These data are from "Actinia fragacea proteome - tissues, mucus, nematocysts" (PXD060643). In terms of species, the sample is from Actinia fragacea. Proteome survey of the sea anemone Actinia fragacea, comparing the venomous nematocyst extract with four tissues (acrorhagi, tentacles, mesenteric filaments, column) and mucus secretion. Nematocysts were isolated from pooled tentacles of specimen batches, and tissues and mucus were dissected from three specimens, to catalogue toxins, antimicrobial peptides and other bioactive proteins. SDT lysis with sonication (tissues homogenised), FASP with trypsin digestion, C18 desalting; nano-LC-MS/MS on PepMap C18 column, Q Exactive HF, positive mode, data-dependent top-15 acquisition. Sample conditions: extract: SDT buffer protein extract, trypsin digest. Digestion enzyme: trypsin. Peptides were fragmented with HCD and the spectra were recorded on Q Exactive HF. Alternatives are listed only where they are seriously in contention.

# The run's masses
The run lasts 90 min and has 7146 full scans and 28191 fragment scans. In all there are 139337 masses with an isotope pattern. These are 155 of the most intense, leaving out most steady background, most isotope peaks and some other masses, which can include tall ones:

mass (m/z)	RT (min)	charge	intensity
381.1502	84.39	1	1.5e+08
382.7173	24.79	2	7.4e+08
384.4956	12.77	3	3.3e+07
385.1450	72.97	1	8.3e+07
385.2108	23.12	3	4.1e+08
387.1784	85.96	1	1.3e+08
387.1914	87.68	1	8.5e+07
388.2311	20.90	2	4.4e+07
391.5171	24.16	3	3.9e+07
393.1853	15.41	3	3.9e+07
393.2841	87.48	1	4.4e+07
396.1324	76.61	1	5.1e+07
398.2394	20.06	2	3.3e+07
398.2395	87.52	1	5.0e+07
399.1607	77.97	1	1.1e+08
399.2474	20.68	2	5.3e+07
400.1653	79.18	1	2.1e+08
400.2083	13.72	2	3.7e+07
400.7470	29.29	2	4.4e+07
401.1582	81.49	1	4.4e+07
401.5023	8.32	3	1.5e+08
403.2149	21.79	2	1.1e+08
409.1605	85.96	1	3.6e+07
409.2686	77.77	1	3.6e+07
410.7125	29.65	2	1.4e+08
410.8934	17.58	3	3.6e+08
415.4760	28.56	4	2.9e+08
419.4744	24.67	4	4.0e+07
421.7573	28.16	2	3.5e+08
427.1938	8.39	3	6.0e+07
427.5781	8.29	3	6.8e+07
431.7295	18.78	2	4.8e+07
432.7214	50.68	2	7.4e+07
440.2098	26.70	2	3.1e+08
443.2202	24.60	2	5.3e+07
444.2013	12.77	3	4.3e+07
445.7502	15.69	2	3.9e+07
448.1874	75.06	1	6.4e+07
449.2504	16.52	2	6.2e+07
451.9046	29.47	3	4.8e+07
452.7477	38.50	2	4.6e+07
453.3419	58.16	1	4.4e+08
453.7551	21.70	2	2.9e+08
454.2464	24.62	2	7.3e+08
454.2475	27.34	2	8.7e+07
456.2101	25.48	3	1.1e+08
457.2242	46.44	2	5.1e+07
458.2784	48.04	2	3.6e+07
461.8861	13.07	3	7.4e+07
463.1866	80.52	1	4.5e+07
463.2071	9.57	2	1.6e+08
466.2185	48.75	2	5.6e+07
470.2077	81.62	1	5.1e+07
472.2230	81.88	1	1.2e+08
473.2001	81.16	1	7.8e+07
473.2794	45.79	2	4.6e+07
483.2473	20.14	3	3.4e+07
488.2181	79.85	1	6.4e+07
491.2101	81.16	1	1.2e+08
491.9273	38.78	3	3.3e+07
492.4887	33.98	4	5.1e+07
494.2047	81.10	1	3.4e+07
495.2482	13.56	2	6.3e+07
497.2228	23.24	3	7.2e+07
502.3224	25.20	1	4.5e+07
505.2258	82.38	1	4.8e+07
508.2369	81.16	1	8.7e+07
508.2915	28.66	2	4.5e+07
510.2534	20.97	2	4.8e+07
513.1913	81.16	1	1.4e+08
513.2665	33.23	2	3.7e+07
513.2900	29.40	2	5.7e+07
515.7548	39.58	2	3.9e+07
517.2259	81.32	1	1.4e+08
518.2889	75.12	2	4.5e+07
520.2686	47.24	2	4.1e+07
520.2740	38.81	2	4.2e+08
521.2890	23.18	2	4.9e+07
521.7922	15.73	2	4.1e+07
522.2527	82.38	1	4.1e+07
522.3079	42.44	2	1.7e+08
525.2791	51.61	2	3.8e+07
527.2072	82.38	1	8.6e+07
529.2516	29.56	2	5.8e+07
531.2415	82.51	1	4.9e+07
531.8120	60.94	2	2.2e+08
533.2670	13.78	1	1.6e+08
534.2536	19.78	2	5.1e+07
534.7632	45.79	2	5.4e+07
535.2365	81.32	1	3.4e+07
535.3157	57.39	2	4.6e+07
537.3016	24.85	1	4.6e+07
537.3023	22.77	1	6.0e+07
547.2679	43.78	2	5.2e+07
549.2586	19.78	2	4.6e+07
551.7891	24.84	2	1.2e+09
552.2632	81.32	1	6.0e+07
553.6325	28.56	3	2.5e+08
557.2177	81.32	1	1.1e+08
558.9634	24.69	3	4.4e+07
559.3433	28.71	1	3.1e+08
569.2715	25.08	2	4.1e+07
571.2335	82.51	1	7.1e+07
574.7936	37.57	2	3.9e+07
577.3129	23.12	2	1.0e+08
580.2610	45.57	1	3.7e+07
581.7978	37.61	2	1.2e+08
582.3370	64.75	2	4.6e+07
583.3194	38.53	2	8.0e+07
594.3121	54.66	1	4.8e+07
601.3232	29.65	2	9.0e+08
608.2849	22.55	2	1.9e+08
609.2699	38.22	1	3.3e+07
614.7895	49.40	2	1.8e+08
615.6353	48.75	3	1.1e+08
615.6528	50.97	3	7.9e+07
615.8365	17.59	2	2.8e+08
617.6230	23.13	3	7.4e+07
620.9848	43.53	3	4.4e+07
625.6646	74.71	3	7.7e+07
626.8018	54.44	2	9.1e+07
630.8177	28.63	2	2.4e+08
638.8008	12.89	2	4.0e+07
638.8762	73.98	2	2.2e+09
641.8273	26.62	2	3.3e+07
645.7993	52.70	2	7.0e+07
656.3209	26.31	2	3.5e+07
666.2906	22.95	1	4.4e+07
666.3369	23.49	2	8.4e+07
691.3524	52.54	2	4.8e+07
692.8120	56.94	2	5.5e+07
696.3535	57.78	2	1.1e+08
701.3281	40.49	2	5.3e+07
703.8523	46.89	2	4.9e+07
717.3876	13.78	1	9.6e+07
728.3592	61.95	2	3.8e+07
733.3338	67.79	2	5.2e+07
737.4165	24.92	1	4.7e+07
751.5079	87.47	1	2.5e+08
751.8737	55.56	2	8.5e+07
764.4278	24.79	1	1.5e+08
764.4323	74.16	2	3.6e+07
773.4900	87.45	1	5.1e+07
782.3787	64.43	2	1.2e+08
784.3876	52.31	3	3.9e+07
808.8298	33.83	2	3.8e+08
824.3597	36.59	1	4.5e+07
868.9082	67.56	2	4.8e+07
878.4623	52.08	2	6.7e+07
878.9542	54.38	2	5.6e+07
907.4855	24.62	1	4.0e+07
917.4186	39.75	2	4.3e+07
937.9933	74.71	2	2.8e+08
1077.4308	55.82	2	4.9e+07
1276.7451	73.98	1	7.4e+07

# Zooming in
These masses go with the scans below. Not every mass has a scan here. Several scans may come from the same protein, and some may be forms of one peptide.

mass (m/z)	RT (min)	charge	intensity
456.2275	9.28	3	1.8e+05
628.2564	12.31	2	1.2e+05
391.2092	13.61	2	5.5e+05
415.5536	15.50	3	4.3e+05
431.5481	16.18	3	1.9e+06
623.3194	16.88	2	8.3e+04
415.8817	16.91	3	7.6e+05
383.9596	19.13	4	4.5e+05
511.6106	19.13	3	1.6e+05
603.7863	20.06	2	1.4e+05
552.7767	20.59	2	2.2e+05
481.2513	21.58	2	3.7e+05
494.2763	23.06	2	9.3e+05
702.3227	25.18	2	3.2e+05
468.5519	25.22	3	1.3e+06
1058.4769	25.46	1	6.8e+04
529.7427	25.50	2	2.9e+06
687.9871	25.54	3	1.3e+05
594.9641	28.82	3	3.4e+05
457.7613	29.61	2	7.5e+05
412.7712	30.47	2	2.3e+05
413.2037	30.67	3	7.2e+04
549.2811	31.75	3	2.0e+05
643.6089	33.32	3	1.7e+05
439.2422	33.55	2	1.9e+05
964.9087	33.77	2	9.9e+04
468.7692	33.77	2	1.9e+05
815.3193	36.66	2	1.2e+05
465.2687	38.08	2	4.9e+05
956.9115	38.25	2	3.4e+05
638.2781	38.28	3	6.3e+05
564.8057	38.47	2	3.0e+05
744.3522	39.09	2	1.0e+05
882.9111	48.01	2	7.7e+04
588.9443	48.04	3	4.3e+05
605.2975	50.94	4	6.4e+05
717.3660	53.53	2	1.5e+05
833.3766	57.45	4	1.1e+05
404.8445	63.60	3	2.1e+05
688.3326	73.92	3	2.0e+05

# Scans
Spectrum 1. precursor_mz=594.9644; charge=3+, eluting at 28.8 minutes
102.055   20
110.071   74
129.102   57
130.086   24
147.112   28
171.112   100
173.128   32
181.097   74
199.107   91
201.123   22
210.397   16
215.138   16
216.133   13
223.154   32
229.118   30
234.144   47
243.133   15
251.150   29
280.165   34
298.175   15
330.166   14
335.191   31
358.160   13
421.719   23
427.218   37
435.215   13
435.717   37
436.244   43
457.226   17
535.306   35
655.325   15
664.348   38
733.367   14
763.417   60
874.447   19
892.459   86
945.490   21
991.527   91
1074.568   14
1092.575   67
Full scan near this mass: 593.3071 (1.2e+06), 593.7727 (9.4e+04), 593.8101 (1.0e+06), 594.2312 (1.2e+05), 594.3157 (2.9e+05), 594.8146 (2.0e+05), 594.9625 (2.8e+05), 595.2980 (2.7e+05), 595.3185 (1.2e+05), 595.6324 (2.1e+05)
Assignment: HLINEADDDKDGLLSK 60%
Protein: Reticulocalbin-3 (LOC116296008, A0A6P8HWS6, Actinia tenebrosa), if the peptide is right
Explained peaks:
m/z 110.071: imm H
m/z 129.102: y(1)-H2O
m/z 234.144: y(2)
m/z 223.154: a(2)
m/z 251.150: b(2)
m/z 147.112: y(1)
m/z 130.086: y(1)-NH3
m/z 102.055: imm E
m/z 216.133: y(2)-H2O

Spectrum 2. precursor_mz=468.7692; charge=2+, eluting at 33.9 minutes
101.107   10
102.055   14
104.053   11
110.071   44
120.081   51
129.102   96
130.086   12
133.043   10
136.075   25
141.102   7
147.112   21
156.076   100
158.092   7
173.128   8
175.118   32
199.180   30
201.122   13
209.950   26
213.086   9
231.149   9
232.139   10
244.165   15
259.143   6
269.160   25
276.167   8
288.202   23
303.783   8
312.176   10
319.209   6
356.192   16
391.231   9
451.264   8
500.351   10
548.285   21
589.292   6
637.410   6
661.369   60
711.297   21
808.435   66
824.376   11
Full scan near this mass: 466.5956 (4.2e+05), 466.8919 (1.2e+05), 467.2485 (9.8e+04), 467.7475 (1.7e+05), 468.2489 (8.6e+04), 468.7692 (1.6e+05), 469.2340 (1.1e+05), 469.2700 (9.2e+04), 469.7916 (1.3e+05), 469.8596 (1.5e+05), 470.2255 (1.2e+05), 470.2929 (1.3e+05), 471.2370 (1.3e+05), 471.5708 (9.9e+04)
Assignment: KFLMELR 95%
Protein: Eukaryotic translation initiation factor 4E-binding protein 1-like (LOC116289002, A0A6P8H5T2, Actinia tenebrosa)
Explained peaks:
m/z 808.435: y(6)
m/z 661.369: y(5)
m/z 120.081: imm F
m/z 175.118: y(1)
m/z 288.202: y(2)
m/z 548.285: y(4)
m/z 102.055: imm E
m/z 104.053: imm M
m/z 101.107: a(1)
m/z 276.167: b(2)
m/z 158.092: y(1)-NH3
m/z 259.143: b(2)-NH3

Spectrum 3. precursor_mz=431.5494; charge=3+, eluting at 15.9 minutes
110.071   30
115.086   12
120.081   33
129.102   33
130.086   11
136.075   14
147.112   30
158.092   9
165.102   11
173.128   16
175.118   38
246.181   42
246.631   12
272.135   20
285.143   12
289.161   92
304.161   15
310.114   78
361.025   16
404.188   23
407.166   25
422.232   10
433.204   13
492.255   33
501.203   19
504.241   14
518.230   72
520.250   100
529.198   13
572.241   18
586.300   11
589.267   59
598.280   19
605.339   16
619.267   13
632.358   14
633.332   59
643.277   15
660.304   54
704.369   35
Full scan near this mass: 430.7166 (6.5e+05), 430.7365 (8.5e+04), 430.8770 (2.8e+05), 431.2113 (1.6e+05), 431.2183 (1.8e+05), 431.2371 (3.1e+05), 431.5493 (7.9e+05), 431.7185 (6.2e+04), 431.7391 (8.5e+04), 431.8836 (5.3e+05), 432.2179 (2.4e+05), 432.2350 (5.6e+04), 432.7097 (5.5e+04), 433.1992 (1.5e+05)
Assignment: DGHPIIAANDNR 99%
Protein: receptor protein-tyrosine kinase (LOC116287949, A0A6P8H4Q2, Actinia tenebrosa)
Explained peaks:
m/z 520.250: b(5)
m/z 289.161: y(2)
m/z 310.114: b(3)
m/z 518.230: y(4)
m/z 633.332: b(6)
m/z 589.267: y(5)
m/z 660.304: y(6)
m/z 175.118: y(1)
m/z 704.369: b(7)
m/z 492.255: a(5)
m/z 110.071: imm H
m/z 407.166: b(4)
m/z 404.188: y(3)
m/z 272.135: y(2)-NH3
m/z 501.203: y(4)-NH3
m/z 572.241: y(5)-NH3
m/z 605.339: a(6)
m/z 643.277: y(6)-NH3
m/z 158.092: y(1)-NH3

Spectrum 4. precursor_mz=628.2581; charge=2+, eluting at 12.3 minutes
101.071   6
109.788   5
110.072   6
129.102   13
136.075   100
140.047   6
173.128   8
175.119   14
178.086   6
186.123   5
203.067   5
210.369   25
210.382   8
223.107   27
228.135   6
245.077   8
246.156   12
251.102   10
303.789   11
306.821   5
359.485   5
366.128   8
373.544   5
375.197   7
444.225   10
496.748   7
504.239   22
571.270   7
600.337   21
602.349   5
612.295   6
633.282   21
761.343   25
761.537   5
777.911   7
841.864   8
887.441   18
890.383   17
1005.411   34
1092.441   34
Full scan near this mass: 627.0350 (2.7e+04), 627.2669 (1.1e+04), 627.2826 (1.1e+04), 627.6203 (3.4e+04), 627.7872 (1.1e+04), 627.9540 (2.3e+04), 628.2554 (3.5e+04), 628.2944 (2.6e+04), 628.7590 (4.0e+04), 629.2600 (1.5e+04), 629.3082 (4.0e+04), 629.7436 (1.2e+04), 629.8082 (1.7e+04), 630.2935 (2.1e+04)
Assignment: YSDEQEEEAR 99%
Protein: Myophilin-like (LOC116290245, A0A6P8HDH6, Actinia tenebrosa)
Explained peaks:
m/z 136.075: imm Y
m/z 1092.441: y(9)
m/z 1005.411: y(8)
m/z 223.107: a(2)
m/z 761.343: y(6)
m/z 504.239: y(4)
m/z 633.282: y(5)
m/z 890.383: y(7)
m/z 175.119: y(1)
m/z 246.156: y(2)
m/z 251.102: b(2)
m/z 245.077: internal DE
m/z 366.128: b(3)
m/z 375.197: y(3)
m/z 101.071: imm Q
m/z 203.067: internal SD

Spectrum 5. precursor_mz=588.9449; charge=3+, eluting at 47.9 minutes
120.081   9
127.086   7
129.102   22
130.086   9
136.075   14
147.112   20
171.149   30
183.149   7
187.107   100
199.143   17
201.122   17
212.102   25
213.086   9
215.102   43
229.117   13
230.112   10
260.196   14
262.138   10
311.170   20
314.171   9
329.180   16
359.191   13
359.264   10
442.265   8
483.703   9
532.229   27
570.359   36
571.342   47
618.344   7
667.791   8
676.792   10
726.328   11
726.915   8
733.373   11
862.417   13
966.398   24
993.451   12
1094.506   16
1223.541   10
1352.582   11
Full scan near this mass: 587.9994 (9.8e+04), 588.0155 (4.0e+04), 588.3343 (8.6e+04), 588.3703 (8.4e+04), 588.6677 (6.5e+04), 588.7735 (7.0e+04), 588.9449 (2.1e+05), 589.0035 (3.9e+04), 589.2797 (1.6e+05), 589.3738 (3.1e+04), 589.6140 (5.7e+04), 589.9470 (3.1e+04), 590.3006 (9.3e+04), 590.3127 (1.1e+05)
Assignment: DVVVEETMEDIDKDK 99%
Protein: Reticulocalbin-3 (LOC116296008, A0A6P8HWS6, Actinia tenebrosa)
Explained peaks:
m/z 187.107: a(2)
m/z 215.102: b(2)
m/z 171.149: internal VV-CO
m/z 129.102: y(1)-H2O
m/z 147.112: y(1)
m/z 201.122: internal VE-CO
m/z 199.143: internal VV
m/z 1094.506: y(9)
m/z 229.117: internal VE
m/z 862.417: y(7)
m/z 993.451: y(8)
m/z 733.373: y(6)
m/z 1352.582: y(11)
m/z 726.328: y(12)++
m/z 676.792: y(11)++
m/z 262.138: y(2)
m/z 1223.541: y(10)
m/z 130.086: y(1)-NH3
m/z 314.171: b(3)
m/z 667.791: y(11)-H2O++
m/z 618.344: y(5)

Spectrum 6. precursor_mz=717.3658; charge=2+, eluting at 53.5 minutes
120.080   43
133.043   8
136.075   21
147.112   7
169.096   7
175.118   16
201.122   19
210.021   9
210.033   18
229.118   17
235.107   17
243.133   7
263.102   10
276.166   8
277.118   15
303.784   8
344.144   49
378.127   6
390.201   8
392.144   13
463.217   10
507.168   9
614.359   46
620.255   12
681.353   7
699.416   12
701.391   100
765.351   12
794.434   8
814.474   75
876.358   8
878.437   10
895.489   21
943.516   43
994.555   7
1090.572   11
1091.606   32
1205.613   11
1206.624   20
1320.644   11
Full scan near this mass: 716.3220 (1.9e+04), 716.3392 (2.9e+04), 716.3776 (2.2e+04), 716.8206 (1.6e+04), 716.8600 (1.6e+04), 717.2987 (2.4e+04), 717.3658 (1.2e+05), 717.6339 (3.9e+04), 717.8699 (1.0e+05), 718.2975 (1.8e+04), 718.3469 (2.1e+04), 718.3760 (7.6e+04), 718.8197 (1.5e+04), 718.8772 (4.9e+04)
Assignment: LDDFEISPIQTR 99%
Protein: Uncharacterized protein LOC116287609 (LOC116287609, A0A6P8HCB1, Actinia tenebrosa)
Explained peaks:
m/z 701.391: y(6)
m/z 814.474: y(7)
m/z 344.144: b(3)
m/z 614.359: y(5)
m/z 120.080: imm F
m/z 943.516: y(8)
m/z 201.122: a(2)
m/z 235.107: internal DF-CO
m/z 229.118: b(2)
m/z 175.118: y(1)
m/z 277.118: internal FE
m/z 392.144: internal DFE
m/z 620.255: b(5)
m/z 1320.644: y(11)
m/z 1205.613: y(10)
m/z 263.102: internal DF
m/z 507.168: internal DDFE
m/z 276.166: y(2)
m/z 390.201: internal FEI
m/z 243.133: internal EI
m/z 378.127: internal DDF

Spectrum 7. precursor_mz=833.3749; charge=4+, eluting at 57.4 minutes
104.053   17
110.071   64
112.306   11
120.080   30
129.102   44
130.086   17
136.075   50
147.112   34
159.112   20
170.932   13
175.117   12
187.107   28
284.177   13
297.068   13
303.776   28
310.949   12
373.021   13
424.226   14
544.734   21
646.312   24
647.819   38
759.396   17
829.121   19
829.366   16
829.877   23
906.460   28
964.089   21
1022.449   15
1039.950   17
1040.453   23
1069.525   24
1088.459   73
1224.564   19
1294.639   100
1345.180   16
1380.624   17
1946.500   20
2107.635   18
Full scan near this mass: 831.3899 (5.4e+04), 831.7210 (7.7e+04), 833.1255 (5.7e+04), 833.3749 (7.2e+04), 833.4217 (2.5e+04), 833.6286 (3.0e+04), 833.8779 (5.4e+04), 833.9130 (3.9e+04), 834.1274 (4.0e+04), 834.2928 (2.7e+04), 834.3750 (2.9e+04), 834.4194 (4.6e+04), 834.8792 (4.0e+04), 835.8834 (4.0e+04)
Assignment: ADINHDDQLTKEEYTAFLHPEEYEYMK with an M+1 precursor 50%; else ADIN[+0.9840]HDDQLTKEEYTAFLHPEEYEYMK 10%
The extra dalton could be deamidation or an isotope peak.
Protein: Reticulocalbin-3 (LOC116296008, A0A6P8HWS6, Actinia tenebrosa), if the peptide is right
Explained peaks under the best match:
m/z 1088.459: y(8)
m/z 110.071: imm H
m/z 136.075: imm Y
m/z 129.102: y(1)-H2O
m/z 147.112: y(1)
m/z 120.080: imm F
m/z 1040.453: y(16)++ isotope
m/z 544.734: y(8)++
m/z 104.053: imm M
m/z 1380.624: b(12)
m/z 1039.950: y(16)++
m/z 130.086: y(1)-NH3
m/z 829.366: y(13)++
m/z 1022.449: b(9)

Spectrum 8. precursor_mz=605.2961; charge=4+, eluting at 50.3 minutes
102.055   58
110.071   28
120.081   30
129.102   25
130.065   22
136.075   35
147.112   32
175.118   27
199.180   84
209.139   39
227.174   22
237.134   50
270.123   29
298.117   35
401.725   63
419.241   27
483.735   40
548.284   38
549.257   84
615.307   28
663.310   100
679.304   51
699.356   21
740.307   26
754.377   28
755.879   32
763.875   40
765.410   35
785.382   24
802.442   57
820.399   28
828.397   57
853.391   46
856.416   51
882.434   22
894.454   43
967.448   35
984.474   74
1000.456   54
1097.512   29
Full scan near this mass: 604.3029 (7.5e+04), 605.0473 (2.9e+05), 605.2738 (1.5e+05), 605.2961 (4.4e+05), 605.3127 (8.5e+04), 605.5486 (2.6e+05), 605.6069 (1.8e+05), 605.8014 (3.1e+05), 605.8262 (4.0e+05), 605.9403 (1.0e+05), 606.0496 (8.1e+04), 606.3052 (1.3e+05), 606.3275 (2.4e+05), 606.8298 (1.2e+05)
Assignment: no confident match

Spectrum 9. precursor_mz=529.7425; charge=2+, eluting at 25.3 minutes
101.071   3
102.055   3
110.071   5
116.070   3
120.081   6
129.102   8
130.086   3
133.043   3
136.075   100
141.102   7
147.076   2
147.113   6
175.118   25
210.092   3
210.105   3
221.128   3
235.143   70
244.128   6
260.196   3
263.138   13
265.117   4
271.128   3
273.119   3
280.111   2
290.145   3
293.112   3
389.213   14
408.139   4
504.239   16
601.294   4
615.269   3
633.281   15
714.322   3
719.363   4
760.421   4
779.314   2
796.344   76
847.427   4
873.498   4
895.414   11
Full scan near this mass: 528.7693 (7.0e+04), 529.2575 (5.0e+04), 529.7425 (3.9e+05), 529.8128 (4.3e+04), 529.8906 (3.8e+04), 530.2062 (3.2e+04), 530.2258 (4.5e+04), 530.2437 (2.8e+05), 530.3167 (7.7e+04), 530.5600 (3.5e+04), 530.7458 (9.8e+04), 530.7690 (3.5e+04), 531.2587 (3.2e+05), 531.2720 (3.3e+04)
Assignment: YVYEDVDR 99%
Protein: Reticulocalbin-3 (LOC116296008, A0A6P8HWS6, Actinia tenebrosa)
Explained peaks:
m/z 136.075: imm Y
m/z 796.344: y(6)
m/z 235.143: a(2)
m/z 175.118: y(1)
m/z 504.239: y(4)
m/z 633.281: y(5)
m/z 389.213: y(3)
m/z 263.138: b(2)
m/z 895.414: y(7)
m/z 265.117: internal YE-CO
m/z 408.139: internal YED
m/z 615.269: y(5)-H2O
m/z 102.055: imm E
m/z 293.112: internal YE
m/z 273.119: y(2)-NH3
m/z 290.145: y(2)
m/z 779.314: y(6)-NH3

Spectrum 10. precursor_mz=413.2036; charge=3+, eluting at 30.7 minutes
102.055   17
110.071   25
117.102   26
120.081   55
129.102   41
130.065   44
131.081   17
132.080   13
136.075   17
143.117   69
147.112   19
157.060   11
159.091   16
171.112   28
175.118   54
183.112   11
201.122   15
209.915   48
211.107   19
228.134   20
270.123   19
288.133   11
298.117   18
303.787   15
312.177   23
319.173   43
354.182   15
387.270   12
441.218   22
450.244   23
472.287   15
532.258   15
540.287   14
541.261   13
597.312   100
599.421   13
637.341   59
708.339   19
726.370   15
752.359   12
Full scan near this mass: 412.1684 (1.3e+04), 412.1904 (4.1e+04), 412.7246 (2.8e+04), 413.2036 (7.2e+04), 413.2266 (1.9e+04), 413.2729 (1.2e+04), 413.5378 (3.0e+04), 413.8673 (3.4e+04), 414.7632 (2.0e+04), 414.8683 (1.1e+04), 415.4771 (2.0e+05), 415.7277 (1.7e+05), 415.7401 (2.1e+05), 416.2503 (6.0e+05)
Assignment: AVEWDPVEHR 99%
Protein: Uncharacterized protein LOC116290199 (LOC116290199, A0A6P8HK43, Actinia tenebrosa)
Explained peaks:
m/z 143.117: a(2)
m/z 637.341: y(5)
m/z 175.118: y(1)
m/z 319.173: y(5)++
m/z 171.112: b(2)
m/z 110.071: imm H
m/z 312.177: y(2)
m/z 441.218: y(3)
m/z 102.055: imm E
m/z 159.091: imm W
m/z 540.287: y(4)
m/z 752.359: y(6)

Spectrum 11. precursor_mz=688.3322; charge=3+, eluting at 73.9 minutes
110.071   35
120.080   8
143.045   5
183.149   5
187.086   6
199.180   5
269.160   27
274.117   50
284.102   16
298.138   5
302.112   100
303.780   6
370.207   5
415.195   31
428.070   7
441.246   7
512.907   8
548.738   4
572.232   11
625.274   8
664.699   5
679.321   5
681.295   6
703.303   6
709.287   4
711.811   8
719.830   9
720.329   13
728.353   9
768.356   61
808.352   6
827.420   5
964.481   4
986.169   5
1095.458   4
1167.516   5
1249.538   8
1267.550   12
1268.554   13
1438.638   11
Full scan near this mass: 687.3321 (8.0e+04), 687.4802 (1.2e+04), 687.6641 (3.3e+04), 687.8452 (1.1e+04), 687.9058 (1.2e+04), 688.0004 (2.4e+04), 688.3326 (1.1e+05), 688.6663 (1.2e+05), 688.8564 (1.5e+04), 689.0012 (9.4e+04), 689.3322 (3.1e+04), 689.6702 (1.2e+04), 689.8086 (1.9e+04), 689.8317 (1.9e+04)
Assignment: DWIIPPDFDHVSAEATHL 99%
Protein: Reticulocalbin-3 (LOC116296008, A0A6P8HWS6, Actinia tenebrosa)
Explained peaks:
m/z 302.112: b(2)
m/z 768.356: y(14)++
m/z 274.117: a(2)
m/z 110.071: imm H
m/z 415.195: b(3)
m/z 269.160: y(2)
m/z 284.102: b(2)-H2O
m/z 720.329: y(13)++ isotope
m/z 572.232: internal PPDFD
m/z 728.353: y(7)
m/z 719.830: y(13)++
m/z 120.080: imm F
m/z 441.246: y(4)
m/z 827.420: y(8)
m/z 370.207: y(3)
m/z 709.287: internal PPDFDH
m/z 964.481: y(9)

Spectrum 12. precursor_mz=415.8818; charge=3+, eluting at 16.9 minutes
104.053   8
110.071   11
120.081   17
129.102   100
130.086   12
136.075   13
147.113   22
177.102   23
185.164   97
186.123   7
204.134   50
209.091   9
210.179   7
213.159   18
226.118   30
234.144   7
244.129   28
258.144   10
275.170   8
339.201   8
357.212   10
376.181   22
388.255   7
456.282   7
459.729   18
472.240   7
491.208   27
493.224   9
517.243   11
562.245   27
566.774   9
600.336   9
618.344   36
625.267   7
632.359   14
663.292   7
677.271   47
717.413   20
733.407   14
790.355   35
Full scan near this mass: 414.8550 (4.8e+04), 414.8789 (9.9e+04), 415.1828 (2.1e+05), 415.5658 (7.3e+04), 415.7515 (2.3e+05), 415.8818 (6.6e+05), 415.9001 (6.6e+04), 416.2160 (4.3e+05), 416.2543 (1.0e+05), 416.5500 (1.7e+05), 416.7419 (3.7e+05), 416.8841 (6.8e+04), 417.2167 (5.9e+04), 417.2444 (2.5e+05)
Assignment: LVDKIDAN[+0.9840]GDGK 99%
Protein: Reticulocalbin-3 (LOC116296008, A0A6P8HWS6, Actinia tenebrosa)
Explained peaks:
m/z 129.102: y(1)-H2O
m/z 185.164: a(2)
m/z 204.134: y(2)
m/z 677.271: y(7)
m/z 790.355: y(8)
m/z 244.129: internal DK
m/z 562.245: y(6)
m/z 491.208: y(5)
m/z 147.113: y(1)
m/z 376.181: y(4)
m/z 459.729: y(9)++
m/z 213.159: b(2)
m/z 130.086: y(1)-NH3
m/z 517.243: y(10)++
m/z 357.212: internal DKI
m/z 566.774: y(11)++
m/z 186.123: y(2)-H2O
m/z 472.240: internal DKID
m/z 456.282: b(4)

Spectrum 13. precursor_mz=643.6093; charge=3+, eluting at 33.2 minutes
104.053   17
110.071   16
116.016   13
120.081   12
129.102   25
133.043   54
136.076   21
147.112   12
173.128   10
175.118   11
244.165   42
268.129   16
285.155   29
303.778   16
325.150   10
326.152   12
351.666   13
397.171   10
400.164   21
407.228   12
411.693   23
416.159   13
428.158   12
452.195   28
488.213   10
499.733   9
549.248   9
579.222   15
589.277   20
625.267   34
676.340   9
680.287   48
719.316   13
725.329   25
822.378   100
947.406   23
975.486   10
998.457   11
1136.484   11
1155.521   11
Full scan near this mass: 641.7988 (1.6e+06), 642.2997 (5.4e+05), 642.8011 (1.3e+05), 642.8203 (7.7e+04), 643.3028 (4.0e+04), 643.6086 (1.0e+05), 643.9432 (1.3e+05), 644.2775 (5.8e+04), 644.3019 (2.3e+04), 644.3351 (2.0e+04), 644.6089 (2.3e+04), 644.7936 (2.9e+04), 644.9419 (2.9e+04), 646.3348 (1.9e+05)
Assignment: M[+15.9949]PPPPC[+57.0215]PPGC[+57.0215]PSAC[+57.0215]YPK 60%; else MPPPPC[+57.0215]P[+15.9949]PGC[+57.0215]PSAC[+57.0215]YPK 20%; else MPPPPC[+57.0215]PP[+15.9949]GC[+57.0215]PSAC[+57.0215]YPK 5%
Too few site-determining ions to place the modification firmly.
Protein: Leucine-rich repeat extensin-like protein 3 (LOC116296498, A0A6P8I6N5, Actinia tenebrosa)
Explained peaks under the best match:
m/z 822.378: y(7)
m/z 133.043: imm C(cam)
m/z 244.165: y(2)
m/z 452.195: internal PPPC[+57.0215]
m/z 129.102: y(1)-H2O
m/z 725.329: y(6)
m/z 947.406: b(9)
m/z 411.693: y(7)++
m/z 136.076: imm Y
m/z 104.053: imm M
m/z 579.222: internal PSAC[+57.0215]Y
m/z 416.159: internal C[+57.0215]PSA
m/z 407.228: y(3)
m/z 147.112: y(1)
m/z 1136.484: y(10)
m/z 549.248: y(4)-H2O

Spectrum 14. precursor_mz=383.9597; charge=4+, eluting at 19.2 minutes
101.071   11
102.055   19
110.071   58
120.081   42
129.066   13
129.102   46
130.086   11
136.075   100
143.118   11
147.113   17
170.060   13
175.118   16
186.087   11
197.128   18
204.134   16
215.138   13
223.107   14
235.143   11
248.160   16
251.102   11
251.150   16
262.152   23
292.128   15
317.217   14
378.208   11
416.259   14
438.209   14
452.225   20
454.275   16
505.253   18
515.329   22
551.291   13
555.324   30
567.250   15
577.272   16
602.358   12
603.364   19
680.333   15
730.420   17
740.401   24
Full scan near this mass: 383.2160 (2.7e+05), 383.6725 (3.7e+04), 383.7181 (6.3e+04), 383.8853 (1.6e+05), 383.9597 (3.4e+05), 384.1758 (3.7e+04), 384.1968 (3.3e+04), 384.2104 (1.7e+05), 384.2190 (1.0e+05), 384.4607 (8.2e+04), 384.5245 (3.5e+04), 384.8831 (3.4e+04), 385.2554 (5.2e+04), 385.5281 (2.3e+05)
Assignment: ISHGGVEIGQGLHTK 99%
Protein: Xanthine dehydrogenase/oxidase-like isoform X1 (LOC116306789, A0A6P8IZV5, Actinia tenebrosa)
Explained peaks:
m/z 110.071: imm H
m/z 129.102: y(1)-H2O
m/z 555.324: y(5)
m/z 740.401: y(7)
m/z 452.225: b(5)
m/z 102.055: imm E
m/z 147.113: y(1)
m/z 248.160: y(2)
m/z 680.333: b(7)
m/z 551.291: b(6)
m/z 101.071: imm Q
m/z 130.086: y(1)-NH3

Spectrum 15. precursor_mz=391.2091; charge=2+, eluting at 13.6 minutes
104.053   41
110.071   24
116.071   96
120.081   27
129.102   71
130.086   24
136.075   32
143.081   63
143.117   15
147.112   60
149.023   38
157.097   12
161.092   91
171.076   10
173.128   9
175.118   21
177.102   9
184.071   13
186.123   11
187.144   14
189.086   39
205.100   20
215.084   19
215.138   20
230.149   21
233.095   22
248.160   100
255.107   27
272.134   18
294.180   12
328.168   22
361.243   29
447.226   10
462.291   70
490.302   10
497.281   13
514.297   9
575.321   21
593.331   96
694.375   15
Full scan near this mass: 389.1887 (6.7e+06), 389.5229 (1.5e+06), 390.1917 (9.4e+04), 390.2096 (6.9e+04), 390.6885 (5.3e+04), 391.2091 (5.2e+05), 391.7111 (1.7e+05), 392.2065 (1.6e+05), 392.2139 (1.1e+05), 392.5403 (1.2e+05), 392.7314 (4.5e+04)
Assignment: STMTITK 95%
Protein: receptor protein-tyrosine kinase (LOC116287949, A0A6P8H4Q2, Actinia tenebrosa)
Explained peaks:
m/z 248.160: y(2)
m/z 593.331: y(5)
m/z 161.092: a(2)
m/z 129.102: y(1)-H2O
m/z 462.291: y(4)
m/z 147.112: y(1)
m/z 104.053: imm M
m/z 189.086: b(2)
m/z 361.243: y(3)
m/z 130.086: y(1)-NH3
m/z 233.095: internal TM
m/z 575.321: y(5)-H2O
m/z 230.149: y(2)-H2O
m/z 205.100: internal TM-CO
m/z 215.138: internal TI
m/z 215.084: internal TM-H2O
m/z 694.375: y(6)
m/z 187.144: internal TI-CO
m/z 171.076: b(2)-H2O
m/z 447.226: internal TMTI

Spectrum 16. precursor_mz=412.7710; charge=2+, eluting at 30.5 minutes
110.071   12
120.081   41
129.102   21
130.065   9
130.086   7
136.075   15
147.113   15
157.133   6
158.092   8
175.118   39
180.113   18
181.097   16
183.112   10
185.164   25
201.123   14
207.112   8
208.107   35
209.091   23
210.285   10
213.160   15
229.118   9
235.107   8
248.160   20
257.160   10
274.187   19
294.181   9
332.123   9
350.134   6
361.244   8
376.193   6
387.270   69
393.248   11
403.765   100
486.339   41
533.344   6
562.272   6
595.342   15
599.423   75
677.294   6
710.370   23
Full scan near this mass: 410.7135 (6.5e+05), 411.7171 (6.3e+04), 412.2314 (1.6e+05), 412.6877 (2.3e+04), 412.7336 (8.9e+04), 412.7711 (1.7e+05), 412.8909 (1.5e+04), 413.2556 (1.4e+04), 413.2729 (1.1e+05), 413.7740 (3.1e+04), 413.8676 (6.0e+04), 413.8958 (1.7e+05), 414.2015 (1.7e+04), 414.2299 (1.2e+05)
Assignment: QPLVIVR 99%
Protein: Uncharacterized protein LOC116286353 (LOC116286353, A0A6P8H8C9, Actinia tenebrosa)
Explained peaks:
m/z 403.765: prec-H2O++
m/z 599.423: y(5)
m/z 387.270: y(3)
m/z 486.339: y(4)
m/z 175.118: y(1)
m/z 208.107: b(2)-H2O
m/z 185.164: internal LV-CO
m/z 209.091: b(2)-NH3
m/z 274.187: y(2)
m/z 213.160: internal LV
m/z 257.160: y(2)-NH3
m/z 158.092: y(1)-NH3
m/z 533.344: b(5)-H2O

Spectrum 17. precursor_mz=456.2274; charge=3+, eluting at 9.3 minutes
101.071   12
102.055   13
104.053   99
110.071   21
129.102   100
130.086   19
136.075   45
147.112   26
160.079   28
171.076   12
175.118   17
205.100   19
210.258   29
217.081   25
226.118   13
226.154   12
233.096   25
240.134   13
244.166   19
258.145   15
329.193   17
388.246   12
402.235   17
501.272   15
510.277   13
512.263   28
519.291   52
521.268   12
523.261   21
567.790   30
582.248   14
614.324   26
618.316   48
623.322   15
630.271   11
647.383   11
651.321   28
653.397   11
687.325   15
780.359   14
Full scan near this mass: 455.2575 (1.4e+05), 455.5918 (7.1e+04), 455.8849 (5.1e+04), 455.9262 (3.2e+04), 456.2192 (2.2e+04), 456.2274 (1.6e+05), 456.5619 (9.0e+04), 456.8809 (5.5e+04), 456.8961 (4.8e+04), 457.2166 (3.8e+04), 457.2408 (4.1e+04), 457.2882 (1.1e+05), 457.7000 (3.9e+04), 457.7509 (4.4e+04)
Assignment: MTDEDKKPFQK 99%
Protein: High mobility group protein B1-like isoform X1 (LOC116287348, A0A6P8HBL0, Actinia tenebrosa)
Explained peaks:
m/z 129.102: y(1)-H2O
m/z 104.053: imm M
m/z 519.291: y(4)
m/z 618.316: y(10)++
m/z 567.790: y(9)++
m/z 147.112: y(1)
m/z 233.096: b(2)
m/z 205.100: a(2)
m/z 130.086: y(1)-NH3
m/z 258.145: y(2)-NH3
m/z 501.272: y(8)-H2O++
m/z 510.277: y(8)++
m/z 102.055: imm E
m/z 101.071: imm Q
m/z 388.246: y(6)++
m/z 647.383: y(5)

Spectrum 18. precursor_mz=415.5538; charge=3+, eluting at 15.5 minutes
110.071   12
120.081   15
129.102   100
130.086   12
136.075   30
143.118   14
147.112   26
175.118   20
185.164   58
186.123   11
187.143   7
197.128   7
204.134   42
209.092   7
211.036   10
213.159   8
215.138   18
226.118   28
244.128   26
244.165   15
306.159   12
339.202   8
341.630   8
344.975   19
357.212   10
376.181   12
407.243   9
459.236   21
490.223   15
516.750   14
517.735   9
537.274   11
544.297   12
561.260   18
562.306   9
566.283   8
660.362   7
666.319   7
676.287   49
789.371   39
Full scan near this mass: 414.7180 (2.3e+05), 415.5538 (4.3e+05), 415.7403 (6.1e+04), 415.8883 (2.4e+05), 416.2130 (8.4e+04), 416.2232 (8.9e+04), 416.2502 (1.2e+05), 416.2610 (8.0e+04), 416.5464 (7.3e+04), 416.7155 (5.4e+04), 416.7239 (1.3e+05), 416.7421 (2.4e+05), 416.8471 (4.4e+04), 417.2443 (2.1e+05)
Compared with scan 12, this peptide measures about 0.98 Da lighter. Recurring here: that scan's b(2), y(1), y(2) and y(4). Shifted by that mass, divided by the ion's charge: that scan's y(5) to 490.223, y(6) to 561.260, y(7) to 676.287, y(8) to 789.371, y(9)++ to 459.236.
Assignment: LVDKIDANGDGK 99%
Protein: Reticulocalbin-3 (LOC116296008, A0A6P8HWS6, Actinia tenebrosa)
Explained peaks:
m/z 129.102: y(1)-H2O
m/z 185.164: a(2)
m/z 676.287: y(7)
m/z 204.134: y(2)
m/z 789.371: y(8)
m/z 244.128: internal DK
m/z 147.112: y(1)
m/z 459.236: y(9)++
m/z 561.260: y(6)
m/z 490.223: y(5)
m/z 516.750: y(10)++
m/z 376.181: y(4)
m/z 130.086: y(1)-NH3
m/z 186.123: y(2)-H2O
m/z 357.212: internal DKI
m/z 213.159: b(2)
m/z 566.283: y(11)++

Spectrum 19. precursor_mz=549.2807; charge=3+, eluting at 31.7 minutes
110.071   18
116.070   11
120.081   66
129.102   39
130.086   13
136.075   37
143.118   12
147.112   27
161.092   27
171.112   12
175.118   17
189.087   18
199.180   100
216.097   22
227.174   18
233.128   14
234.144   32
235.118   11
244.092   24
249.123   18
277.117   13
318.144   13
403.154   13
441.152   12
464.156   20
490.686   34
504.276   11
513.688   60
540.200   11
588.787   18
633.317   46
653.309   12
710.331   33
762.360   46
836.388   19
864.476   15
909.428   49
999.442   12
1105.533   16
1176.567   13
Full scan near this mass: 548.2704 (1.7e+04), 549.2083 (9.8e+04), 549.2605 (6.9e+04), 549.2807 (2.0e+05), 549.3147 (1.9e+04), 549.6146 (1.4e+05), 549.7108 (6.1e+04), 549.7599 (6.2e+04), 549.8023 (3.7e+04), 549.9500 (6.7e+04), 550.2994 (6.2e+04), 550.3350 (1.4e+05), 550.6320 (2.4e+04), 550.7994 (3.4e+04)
Assignment: LINEADDDKDGLLSK 90%
Protein: Reticulocalbin-3 (LOC116296008, A0A6P8HWS6, Actinia tenebrosa)
Explained peaks:
m/z 199.180: a(2)
m/z 129.102: y(1)-H2O
m/z 710.331: y(13)++
m/z 234.144: y(2)
m/z 147.112: y(1)
m/z 588.787: y(11)++
m/z 227.174: b(2)
m/z 1105.533: y(10)
m/z 1176.567: y(11)
m/z 130.086: y(1)-NH3
m/z 653.309: y(12)++

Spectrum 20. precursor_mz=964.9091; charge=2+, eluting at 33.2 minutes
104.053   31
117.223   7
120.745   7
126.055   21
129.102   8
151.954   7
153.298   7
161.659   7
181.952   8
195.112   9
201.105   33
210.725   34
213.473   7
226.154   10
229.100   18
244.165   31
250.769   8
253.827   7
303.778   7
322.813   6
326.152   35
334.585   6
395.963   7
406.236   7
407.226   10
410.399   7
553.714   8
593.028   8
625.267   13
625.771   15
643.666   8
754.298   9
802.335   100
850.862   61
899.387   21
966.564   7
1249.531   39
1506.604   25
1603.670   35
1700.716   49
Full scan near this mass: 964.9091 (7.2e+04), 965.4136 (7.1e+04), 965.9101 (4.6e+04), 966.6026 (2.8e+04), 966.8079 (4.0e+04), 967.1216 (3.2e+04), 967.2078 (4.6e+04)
Assignment: MPPPPC[+57.0215]PP[+15.9949]GC[+57.0215]PSAC[+57.0215]YPK 35%
Protein: Leucine-rich repeat extensin-like protein 3 (LOC116296498, A0A6P8I6N5, Actinia tenebrosa), if the peptide is right
Explained peaks:
m/z 802.335: y(14)++
m/z 850.862: y(15)++
m/z 1700.716: y(15)
m/z 1249.531: y(11)
m/z 326.152: b(3)
m/z 1603.670: y(14)
m/z 201.105: a(2)
m/z 104.053: imm M
m/z 244.165: y(2)
m/z 1506.604: y(13)
m/z 899.387: y(16)++
m/z 229.100: b(2)
m/z 625.771: y(11)++ isotope
m/z 625.267: y(11)++
m/z 407.226: y(3)
m/z 226.154: y(2)-H2O
m/z 195.112: internal PP
m/z 129.102: y(1)-H2O

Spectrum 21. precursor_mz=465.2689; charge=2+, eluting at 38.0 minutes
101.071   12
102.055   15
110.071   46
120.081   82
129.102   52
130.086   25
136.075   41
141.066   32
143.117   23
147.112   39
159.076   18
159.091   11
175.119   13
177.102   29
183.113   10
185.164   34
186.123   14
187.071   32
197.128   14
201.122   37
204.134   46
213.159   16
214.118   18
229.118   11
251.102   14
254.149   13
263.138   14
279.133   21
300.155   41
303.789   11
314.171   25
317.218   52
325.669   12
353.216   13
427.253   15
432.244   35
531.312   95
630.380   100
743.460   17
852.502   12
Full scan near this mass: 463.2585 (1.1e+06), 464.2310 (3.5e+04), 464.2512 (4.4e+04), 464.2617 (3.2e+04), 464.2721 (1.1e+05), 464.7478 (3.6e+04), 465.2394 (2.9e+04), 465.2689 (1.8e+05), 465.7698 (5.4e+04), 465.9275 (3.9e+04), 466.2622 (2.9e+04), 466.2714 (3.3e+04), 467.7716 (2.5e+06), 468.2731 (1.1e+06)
Assignment: ADIVVDIGK 99%
Protein: Xanthine dehydrogenase/oxidase-like isoform X1 (LOC116306789, A0A6P8IZV5, Actinia tenebrosa)
Explained peaks:
m/z 630.380: y(6)
m/z 531.312: y(5)
m/z 317.218: y(3)
m/z 129.102: y(1)-H2O
m/z 204.134: y(2)
m/z 300.155: b(3)
m/z 147.112: y(1)
m/z 201.122: internal DI-CO
m/z 432.244: y(4)
m/z 185.164: internal IV-CO
m/z 187.071: b(2)
m/z 130.086: y(1)-NH3
m/z 314.171: internal VVD
m/z 159.076: a(2)
m/z 743.460: y(7)
m/z 213.159: internal IV
m/z 427.253: internal DIVV
m/z 186.123: y(2)-H2O
m/z 229.118: internal DI

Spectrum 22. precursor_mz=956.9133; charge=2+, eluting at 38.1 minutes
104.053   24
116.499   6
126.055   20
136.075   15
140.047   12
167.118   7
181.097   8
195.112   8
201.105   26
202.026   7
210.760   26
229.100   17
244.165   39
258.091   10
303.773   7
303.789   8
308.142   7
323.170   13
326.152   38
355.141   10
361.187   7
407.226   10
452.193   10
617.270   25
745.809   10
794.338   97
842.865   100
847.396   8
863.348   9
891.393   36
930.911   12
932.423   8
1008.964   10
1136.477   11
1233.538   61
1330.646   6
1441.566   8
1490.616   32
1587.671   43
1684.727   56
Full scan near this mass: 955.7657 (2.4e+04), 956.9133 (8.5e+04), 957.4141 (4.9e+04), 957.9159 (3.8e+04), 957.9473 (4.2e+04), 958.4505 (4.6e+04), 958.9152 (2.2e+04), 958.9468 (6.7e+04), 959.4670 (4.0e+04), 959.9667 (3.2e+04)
Assignment: MPPPPC[+57.0215]PPGC[+57.0215]PSAC[+57.0215]YPK 99%
Protein: Leucine-rich repeat extensin-like protein 3 (LOC116296498, A0A6P8I6N5, Actinia tenebrosa)
Explained peaks:
m/z 842.865: y(15)++
m/z 794.338: y(14)++
m/z 1233.538: y(11)
m/z 1684.727: y(15)
m/z 1587.671: y(14)
m/z 244.165: y(2)
m/z 326.152: b(3)
m/z 891.393: y(16)++
m/z 1490.616: y(13)
m/z 201.105: a(2)
m/z 617.270: y(11)++
m/z 104.053: imm M
m/z 229.100: b(2)
m/z 136.075: imm Y
m/z 1136.477: y(10)
m/z 452.193: internal PPPC[+57.0215]
m/z 258.091: internal PC[+57.0215]
m/z 407.226: y(3)
m/z 745.809: y(13)++
m/z 355.141: internal PPC[+57.0215]
m/z 195.112: internal PP
m/z 308.142: b(3)-H2O
m/z 167.118: internal PP-CO

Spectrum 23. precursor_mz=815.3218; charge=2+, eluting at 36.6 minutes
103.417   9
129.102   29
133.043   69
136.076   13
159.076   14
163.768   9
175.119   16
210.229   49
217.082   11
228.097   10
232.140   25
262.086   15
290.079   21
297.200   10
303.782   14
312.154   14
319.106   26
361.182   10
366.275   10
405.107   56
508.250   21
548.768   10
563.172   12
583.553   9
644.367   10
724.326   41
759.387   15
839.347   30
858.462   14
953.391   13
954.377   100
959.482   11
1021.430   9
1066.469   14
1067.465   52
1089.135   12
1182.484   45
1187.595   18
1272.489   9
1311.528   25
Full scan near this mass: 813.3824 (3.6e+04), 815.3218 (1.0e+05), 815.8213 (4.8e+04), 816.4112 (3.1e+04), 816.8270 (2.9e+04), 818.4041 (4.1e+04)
Assignment: SAC[+57.0215]EDLN[+0.9840]DTDFEGR 98%
Protein: Glycine-rich RNA-binding protein-like isoform X1 (LOC116299049, A0A6P8I4P7, Actinia tenebrosa)
Explained peaks:
m/z 954.377: y(8)
m/z 133.043: imm C(cam)
m/z 405.107: internal C[+57.0215]ED
m/z 1067.465: y(9)
m/z 1182.484: y(10)
m/z 724.326: y(6)
m/z 839.347: y(7)
m/z 319.106: b(3)
m/z 1311.528: y(11)
m/z 232.140: y(2)
m/z 290.079: internal C[+57.0215]E
m/z 508.250: y(4)
m/z 175.119: y(1)
m/z 262.086: internal C[+57.0215]E-CO
m/z 159.076: b(2)
m/z 563.172: b(5)
m/z 217.082: internal DT
m/z 361.182: y(3)

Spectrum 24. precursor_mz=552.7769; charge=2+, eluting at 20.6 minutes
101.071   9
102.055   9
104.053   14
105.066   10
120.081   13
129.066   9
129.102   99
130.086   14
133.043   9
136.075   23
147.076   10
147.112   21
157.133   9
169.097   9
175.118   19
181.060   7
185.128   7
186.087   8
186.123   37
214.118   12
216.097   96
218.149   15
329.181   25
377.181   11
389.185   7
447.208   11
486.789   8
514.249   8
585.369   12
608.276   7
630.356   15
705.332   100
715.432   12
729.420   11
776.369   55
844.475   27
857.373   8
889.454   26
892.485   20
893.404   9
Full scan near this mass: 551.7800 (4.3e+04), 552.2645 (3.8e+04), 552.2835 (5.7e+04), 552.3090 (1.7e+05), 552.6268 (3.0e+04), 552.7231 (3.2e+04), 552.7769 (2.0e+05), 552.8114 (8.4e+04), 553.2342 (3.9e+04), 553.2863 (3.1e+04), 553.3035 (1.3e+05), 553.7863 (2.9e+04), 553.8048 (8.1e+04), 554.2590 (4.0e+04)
Assignment: TNIAPNTAM[+15.9949]R 99%
Protein: Xanthine dehydrogenase/oxidase-like isoform X1 (LOC116306789, A0A6P8IZV5, Actinia tenebrosa)
Explained peaks:
m/z 705.332: y(6)
m/z 216.097: b(2)
m/z 776.369: y(7)
m/z 889.454: y(8)
m/z 329.181: b(3)
m/z 175.118: y(1)
m/z 104.053: imm M
m/z 157.133: internal IA-CO
m/z 169.097: internal AP
m/z 608.276: y(5)
m/z 185.128: internal IA
Likely also present: NVYVGAQVQK/2 at m/z 553.30, with y(1) 147.112, b(2) 214.118, b(3) 377.181, y(6) 630.356, y(7) 729.420, y(8) 892.485

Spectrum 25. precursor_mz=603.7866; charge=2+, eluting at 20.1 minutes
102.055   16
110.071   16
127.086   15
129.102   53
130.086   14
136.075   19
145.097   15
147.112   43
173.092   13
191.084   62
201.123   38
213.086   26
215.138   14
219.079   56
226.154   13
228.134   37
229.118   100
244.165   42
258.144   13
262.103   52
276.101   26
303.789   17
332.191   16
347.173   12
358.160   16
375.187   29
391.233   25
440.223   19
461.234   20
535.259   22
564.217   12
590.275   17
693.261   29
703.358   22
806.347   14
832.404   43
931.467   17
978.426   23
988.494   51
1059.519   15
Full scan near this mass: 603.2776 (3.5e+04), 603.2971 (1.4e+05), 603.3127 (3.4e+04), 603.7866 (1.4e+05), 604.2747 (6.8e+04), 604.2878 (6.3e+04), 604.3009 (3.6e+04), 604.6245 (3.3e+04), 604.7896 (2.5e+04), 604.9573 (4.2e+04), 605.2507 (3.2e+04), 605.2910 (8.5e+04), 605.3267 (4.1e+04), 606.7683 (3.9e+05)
Assignment: unidentified

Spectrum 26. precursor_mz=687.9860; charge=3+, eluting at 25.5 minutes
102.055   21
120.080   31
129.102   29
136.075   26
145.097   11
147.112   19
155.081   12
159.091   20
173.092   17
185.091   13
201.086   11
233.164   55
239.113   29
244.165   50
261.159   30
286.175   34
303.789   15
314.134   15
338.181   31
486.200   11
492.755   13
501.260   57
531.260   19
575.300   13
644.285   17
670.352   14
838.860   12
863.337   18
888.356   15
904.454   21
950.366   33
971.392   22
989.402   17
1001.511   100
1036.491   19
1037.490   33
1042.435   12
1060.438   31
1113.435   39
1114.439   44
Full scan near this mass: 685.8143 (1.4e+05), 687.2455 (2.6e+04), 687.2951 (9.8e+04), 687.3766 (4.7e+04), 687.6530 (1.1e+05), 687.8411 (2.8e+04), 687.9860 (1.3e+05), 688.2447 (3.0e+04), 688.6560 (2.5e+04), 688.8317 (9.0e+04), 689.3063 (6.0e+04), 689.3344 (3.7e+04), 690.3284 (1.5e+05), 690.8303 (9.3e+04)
Assignment: KEGEEAEDTAPSELTTEPK with an M+1 precursor 90%
Protein: Muscle M-line assembly protein unc-89-like (LOC116305184, A0A6P8IYK7, Actinia tenebrosa)
Explained peaks:
m/z 1001.511: y(9)
m/z 501.260: y(9)++
m/z 244.165: y(2)
m/z 1060.438: b(10)
m/z 129.102: y(1)-H2O
m/z 971.392: b(9)-H2O
m/z 904.454: y(8)
m/z 102.055: imm E
m/z 147.112: y(1)
m/z 173.092: internal TA
m/z 644.285: b(6)
m/z 989.402: b(9)
m/z 314.134: b(6)-NH3++
m/z 888.356: b(8)
m/z 185.091: internal PS
m/z 575.300: y(5)
m/z 155.081: internal TA-H2O
m/z 1042.435: b(10)-H2O
m/z 145.097: internal TA-CO
m/z 201.086: internal EA
m/z 486.200: b(9)-H2O++

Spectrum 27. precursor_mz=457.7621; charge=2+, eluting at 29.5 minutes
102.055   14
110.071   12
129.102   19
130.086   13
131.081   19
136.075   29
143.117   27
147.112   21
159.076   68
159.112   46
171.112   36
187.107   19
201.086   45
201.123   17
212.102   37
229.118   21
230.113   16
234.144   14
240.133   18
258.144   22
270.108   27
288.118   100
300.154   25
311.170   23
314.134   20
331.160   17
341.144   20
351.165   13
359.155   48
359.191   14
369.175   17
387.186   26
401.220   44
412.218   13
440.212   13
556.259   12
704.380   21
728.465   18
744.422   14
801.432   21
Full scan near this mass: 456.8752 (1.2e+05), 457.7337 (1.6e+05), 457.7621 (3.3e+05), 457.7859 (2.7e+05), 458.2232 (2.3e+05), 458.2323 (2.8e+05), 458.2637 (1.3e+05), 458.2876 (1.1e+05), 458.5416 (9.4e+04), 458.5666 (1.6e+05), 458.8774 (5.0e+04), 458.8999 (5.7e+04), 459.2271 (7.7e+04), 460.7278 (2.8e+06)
Assignment: IPTDELVK 80%
Protein: Reticulocalbin-3 (LOC116296008, A0A6P8HWS6, Actinia tenebrosa), if the peptide is right
Explained peaks:
m/z 401.220: y(7)++
m/z 801.432: y(7)
m/z 704.380: y(6)
m/z 147.112: y(1)
m/z 129.102: y(1)-H2O
m/z 102.055: imm E
m/z 130.086: y(1)-NH3
m/z 556.259: b(5)

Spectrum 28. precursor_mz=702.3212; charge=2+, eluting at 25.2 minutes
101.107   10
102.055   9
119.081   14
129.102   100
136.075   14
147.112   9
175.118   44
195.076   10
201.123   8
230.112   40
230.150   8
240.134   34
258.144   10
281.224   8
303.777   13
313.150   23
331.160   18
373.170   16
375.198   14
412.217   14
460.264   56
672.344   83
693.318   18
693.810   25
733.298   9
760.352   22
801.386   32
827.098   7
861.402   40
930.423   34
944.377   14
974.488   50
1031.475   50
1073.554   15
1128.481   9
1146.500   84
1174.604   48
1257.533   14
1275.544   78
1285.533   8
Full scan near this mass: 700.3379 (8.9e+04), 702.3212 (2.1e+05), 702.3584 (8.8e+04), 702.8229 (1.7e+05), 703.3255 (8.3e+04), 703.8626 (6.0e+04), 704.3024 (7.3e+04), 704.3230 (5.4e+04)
Assignment: KEDTEEPDWVR 90%
Protein: Reticulocalbin-3 (LOC116296008, A0A6P8HWS6, Actinia tenebrosa)
Explained peaks:
m/z 1146.500: y(9)
m/z 672.344: y(5)
m/z 1275.544: y(10)
m/z 460.264: y(3)
m/z 1031.475: y(8)
m/z 175.118: y(1)
m/z 240.134: b(2)-H2O
m/z 930.423: y(7)
m/z 801.386: y(6)
m/z 693.810: prec-NH3++
m/z 693.318: prec-H2O++
m/z 373.170: b(3)
m/z 1257.533: y(10)-H2O
m/z 944.377: b(8)
m/z 258.144: b(2)
m/z 101.107: a(1)
m/z 102.055: imm E
m/z 1128.481: y(9)-H2O
m/z 230.150: a(2)

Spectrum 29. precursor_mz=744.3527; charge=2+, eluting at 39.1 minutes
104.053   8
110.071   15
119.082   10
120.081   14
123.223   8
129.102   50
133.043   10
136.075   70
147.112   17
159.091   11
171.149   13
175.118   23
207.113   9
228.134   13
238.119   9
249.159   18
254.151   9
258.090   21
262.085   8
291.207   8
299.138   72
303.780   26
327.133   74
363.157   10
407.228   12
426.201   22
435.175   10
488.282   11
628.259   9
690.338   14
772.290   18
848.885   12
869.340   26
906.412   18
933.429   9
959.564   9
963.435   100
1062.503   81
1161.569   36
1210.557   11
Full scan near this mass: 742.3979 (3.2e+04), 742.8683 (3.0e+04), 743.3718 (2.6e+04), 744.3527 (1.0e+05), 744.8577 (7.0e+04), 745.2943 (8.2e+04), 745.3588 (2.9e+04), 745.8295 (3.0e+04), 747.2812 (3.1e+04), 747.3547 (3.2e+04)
Assignment: YYVVGSESDELAR 99%
Protein: Uncharacterized protein LOC116286353 (LOC116286353, A0A6P8H8C9, Actinia tenebrosa)
Explained peaks:
m/z 963.435: y(9)
m/z 1062.503: y(10)
m/z 327.133: b(2)
m/z 299.138: a(2)
m/z 136.075: imm Y
m/z 1161.569: y(11)
m/z 175.118: y(1)
m/z 426.201: b(3)
m/z 906.412: y(8)
m/z 690.338: y(6)
m/z 488.282: y(4)

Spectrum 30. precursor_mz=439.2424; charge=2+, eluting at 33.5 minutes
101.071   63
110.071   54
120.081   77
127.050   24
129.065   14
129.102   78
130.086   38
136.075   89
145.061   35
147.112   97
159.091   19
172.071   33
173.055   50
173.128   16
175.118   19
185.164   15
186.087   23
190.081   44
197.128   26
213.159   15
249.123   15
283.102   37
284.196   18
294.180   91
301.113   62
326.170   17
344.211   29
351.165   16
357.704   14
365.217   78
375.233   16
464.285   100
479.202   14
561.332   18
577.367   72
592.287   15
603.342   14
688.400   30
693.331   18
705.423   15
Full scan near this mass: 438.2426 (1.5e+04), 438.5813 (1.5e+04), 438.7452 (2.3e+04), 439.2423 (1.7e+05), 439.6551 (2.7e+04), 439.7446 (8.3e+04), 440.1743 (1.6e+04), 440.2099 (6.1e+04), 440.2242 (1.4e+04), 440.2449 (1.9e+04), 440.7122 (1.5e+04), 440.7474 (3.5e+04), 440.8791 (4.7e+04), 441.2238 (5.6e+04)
Assignment: DGQIVAFK 99%
Protein: Xanthine dehydrogenase/oxidase-like isoform X1 (LOC116306789, A0A6P8IZV5, Actinia tenebrosa)
Explained peaks:
m/z 464.285: y(4)
m/z 147.112: y(1)
m/z 294.180: y(2)
m/z 365.217: y(3)
m/z 129.102: y(1)-H2O
m/z 120.081: imm F
m/z 577.367: y(5)
m/z 101.071: imm Q
m/z 301.113: b(3)
m/z 173.055: b(2)
m/z 130.086: y(1)-NH3
m/z 283.102: b(3)-H2O
m/z 145.061: a(2)
m/z 688.400: y(6)-NH3
m/z 186.087: internal GQ
m/z 284.196: internal IVA
m/z 185.164: internal IV-CO
m/z 213.159: internal IV
m/z 705.423: y(6)

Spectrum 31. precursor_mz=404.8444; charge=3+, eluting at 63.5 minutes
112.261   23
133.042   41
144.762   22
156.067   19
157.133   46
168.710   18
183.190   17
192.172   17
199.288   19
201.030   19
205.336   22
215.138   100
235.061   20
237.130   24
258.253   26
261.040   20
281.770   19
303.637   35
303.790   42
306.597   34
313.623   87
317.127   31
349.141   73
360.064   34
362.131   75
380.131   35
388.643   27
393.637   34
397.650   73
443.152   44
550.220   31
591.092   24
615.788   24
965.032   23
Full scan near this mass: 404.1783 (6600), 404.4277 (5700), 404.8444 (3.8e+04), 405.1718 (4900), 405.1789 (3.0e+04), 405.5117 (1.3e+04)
Assignment: none found

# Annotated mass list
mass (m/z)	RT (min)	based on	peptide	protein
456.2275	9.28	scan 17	MTDEDKKPFQK	High mobility group protein B1-like isoform X1 (A0A6P8HBL0)
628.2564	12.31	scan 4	YSDEQEEEAR	Myophilin-like (A0A6P8HDH6)
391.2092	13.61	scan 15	STMTITK	receptor protein-tyrosine kinase (A0A6P8H4Q2)
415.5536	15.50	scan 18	LVDKIDANGDGK	Reticulocalbin-3 (A0A6P8HWS6)
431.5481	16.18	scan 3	DGHPIIAANDNR	receptor protein-tyrosine kinase (A0A6P8H4Q2)
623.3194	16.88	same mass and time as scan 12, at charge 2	LVDKIDAN[+0.9840]GDGK	Reticulocalbin-3 (A0A6P8HWS6)
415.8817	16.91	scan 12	LVDKIDAN[+0.9840]GDGK	Reticulocalbin-3 (A0A6P8HWS6)
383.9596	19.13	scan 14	ISHGGVEIGQGLHTK	Xanthine dehydrogenase/oxidase-like isoform X1 (A0A6P8IZV5)
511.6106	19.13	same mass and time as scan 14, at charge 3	ISHGGVEIGQGLHTK	Xanthine dehydrogenase/oxidase-like isoform X1 (A0A6P8IZV5)
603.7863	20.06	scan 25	unknown	-
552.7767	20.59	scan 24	TNIAPNTAM[+15.9949]R	Xanthine dehydrogenase/oxidase-like isoform X1 (A0A6P8IZV5)
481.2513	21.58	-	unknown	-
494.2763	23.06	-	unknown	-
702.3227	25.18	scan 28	KEDTEEPDWVR	Reticulocalbin-3 (A0A6P8HWS6)
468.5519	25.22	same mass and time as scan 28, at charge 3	KEDTEEPDWVR	Reticulocalbin-3 (A0A6P8HWS6)
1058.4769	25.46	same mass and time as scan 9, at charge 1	YVYEDVDR	Reticulocalbin-3 (A0A6P8HWS6)
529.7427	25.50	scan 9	YVYEDVDR	Reticulocalbin-3 (A0A6P8HWS6)
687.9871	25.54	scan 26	KEGEEAEDTAPSELTTEPK with an M+1 precursor	Muscle M-line assembly protein unc-89-like (A0A6P8IYK7)
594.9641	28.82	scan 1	HLINEADDDKDGLLSK (uncertain)	Reticulocalbin-3 (A0A6P8HWS6), if the peptide is right
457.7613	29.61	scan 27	IPTDELVK (uncertain)	Reticulocalbin-3 (A0A6P8HWS6), if the peptide is right
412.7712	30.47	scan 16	QPLVIVR	Uncharacterized protein LOC116286353 (A0A6P8H8C9)
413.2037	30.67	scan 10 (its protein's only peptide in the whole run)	AVEWDPVEHR	Uncharacterized protein LOC116290199 (A0A6P8HK43) (rests on one peptide)
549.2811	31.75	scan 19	LINEADDDKDGLLSK	Reticulocalbin-3 (A0A6P8HWS6)
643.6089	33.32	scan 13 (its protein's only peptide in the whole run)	M[+15.9949]PPPPC[+57.0215]PPGC[+57.0215]PSAC[+57.0215]YPK (site uncertain)	Leucine-rich repeat extensin-like protein 3 (A0A6P8I6N5) (rests on one peptide)
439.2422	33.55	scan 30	DGQIVAFK	Xanthine dehydrogenase/oxidase-like isoform X1 (A0A6P8IZV5)
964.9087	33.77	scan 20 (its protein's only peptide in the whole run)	MPPPPC[+57.0215]PP[+15.9949]GC[+57.0215]PSAC[+57.0215]YPK (only a guess)	Leucine-rich repeat extensin-like protein 3 (A0A6P8I6N5), if the peptide is right (rests on one peptide)
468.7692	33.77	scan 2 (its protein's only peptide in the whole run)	KFLMELR	Eukaryotic translation initiation factor 4E-binding protein 1-like (A0A6P8H5T2) (rests on one peptide)
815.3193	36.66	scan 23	SAC[+57.0215]EDLN[+0.9840]DTDFEGR	Glycine-rich RNA-binding protein-like isoform X1 (A0A6P8I4P7)
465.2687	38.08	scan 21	ADIVVDIGK	Xanthine dehydrogenase/oxidase-like isoform X1 (A0A6P8IZV5)
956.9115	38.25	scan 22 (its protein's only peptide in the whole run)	MPPPPC[+57.0215]PPGC[+57.0215]PSAC[+57.0215]YPK	Leucine-rich repeat extensin-like protein 3 (A0A6P8I6N5) (rests on one peptide)
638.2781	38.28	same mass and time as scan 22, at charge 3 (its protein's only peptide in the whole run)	MPPPPC[+57.0215]PPGC[+57.0215]PSAC[+57.0215]YPK	Leucine-rich repeat extensin-like protein 3 (A0A6P8I6N5) (rests on one peptide)
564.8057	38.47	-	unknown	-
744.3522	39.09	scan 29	YYVVGSESDELAR	Uncharacterized protein LOC116286353 (A0A6P8H8C9)
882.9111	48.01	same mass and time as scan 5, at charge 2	DVVVEETMEDIDKDK	Reticulocalbin-3 (A0A6P8HWS6)
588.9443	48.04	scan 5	DVVVEETMEDIDKDK	Reticulocalbin-3 (A0A6P8HWS6)
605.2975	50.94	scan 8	unknown	-
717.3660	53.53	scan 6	LDDFEISPIQTR	Uncharacterized protein LOC116287609 (A0A6P8HCB1)
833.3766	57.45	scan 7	ADINHDDQLTKEEYTAFLHPEEYEYMK with an M+1 precursor (only a guess)	Reticulocalbin-3 (A0A6P8HWS6), if the peptide is right
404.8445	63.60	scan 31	unknown	-
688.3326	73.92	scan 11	DWIIPPDFDHVSAEATHL	Reticulocalbin-3 (A0A6P8HWS6)

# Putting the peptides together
- Scans 3 and 15: 2 peptides of receptor protein-tyrosine kinase (LOC116287949, A0A6P8H4Q2, Actinia tenebrosa). These scans cover residues 2079-2085 and 2253-2264 of its 3186 residues.
- Scans 5, 9, 11, 12, 18, 19 and 28: 6 peptides of Reticulocalbin-3 (LOC116296008, A0A6P8HWS6, Actinia tenebrosa). These scans cover residues 79-90, 107-114, 208-222, 242-252 and 277-308 of its 337 residues. Scans 1, 7 and 27 may belong here too.
- Scans 14, 21, 24 and 30: 4 peptides of Xanthine dehydrogenase/oxidase-like isoform X1 (LOC116306789, A0A6P8IZV5, Actinia tenebrosa). These scans cover residues 699-706, 749-758, 877-891 and 1022-1030 of its 1163 residues.
- Scans 16 and 29: 2 peptides of Uncharacterized protein LOC116286353 (LOC116286353, A0A6P8H8C9, Actinia tenebrosa). These scans cover residues 585-591 and 1010-1022 of its 1142 residues.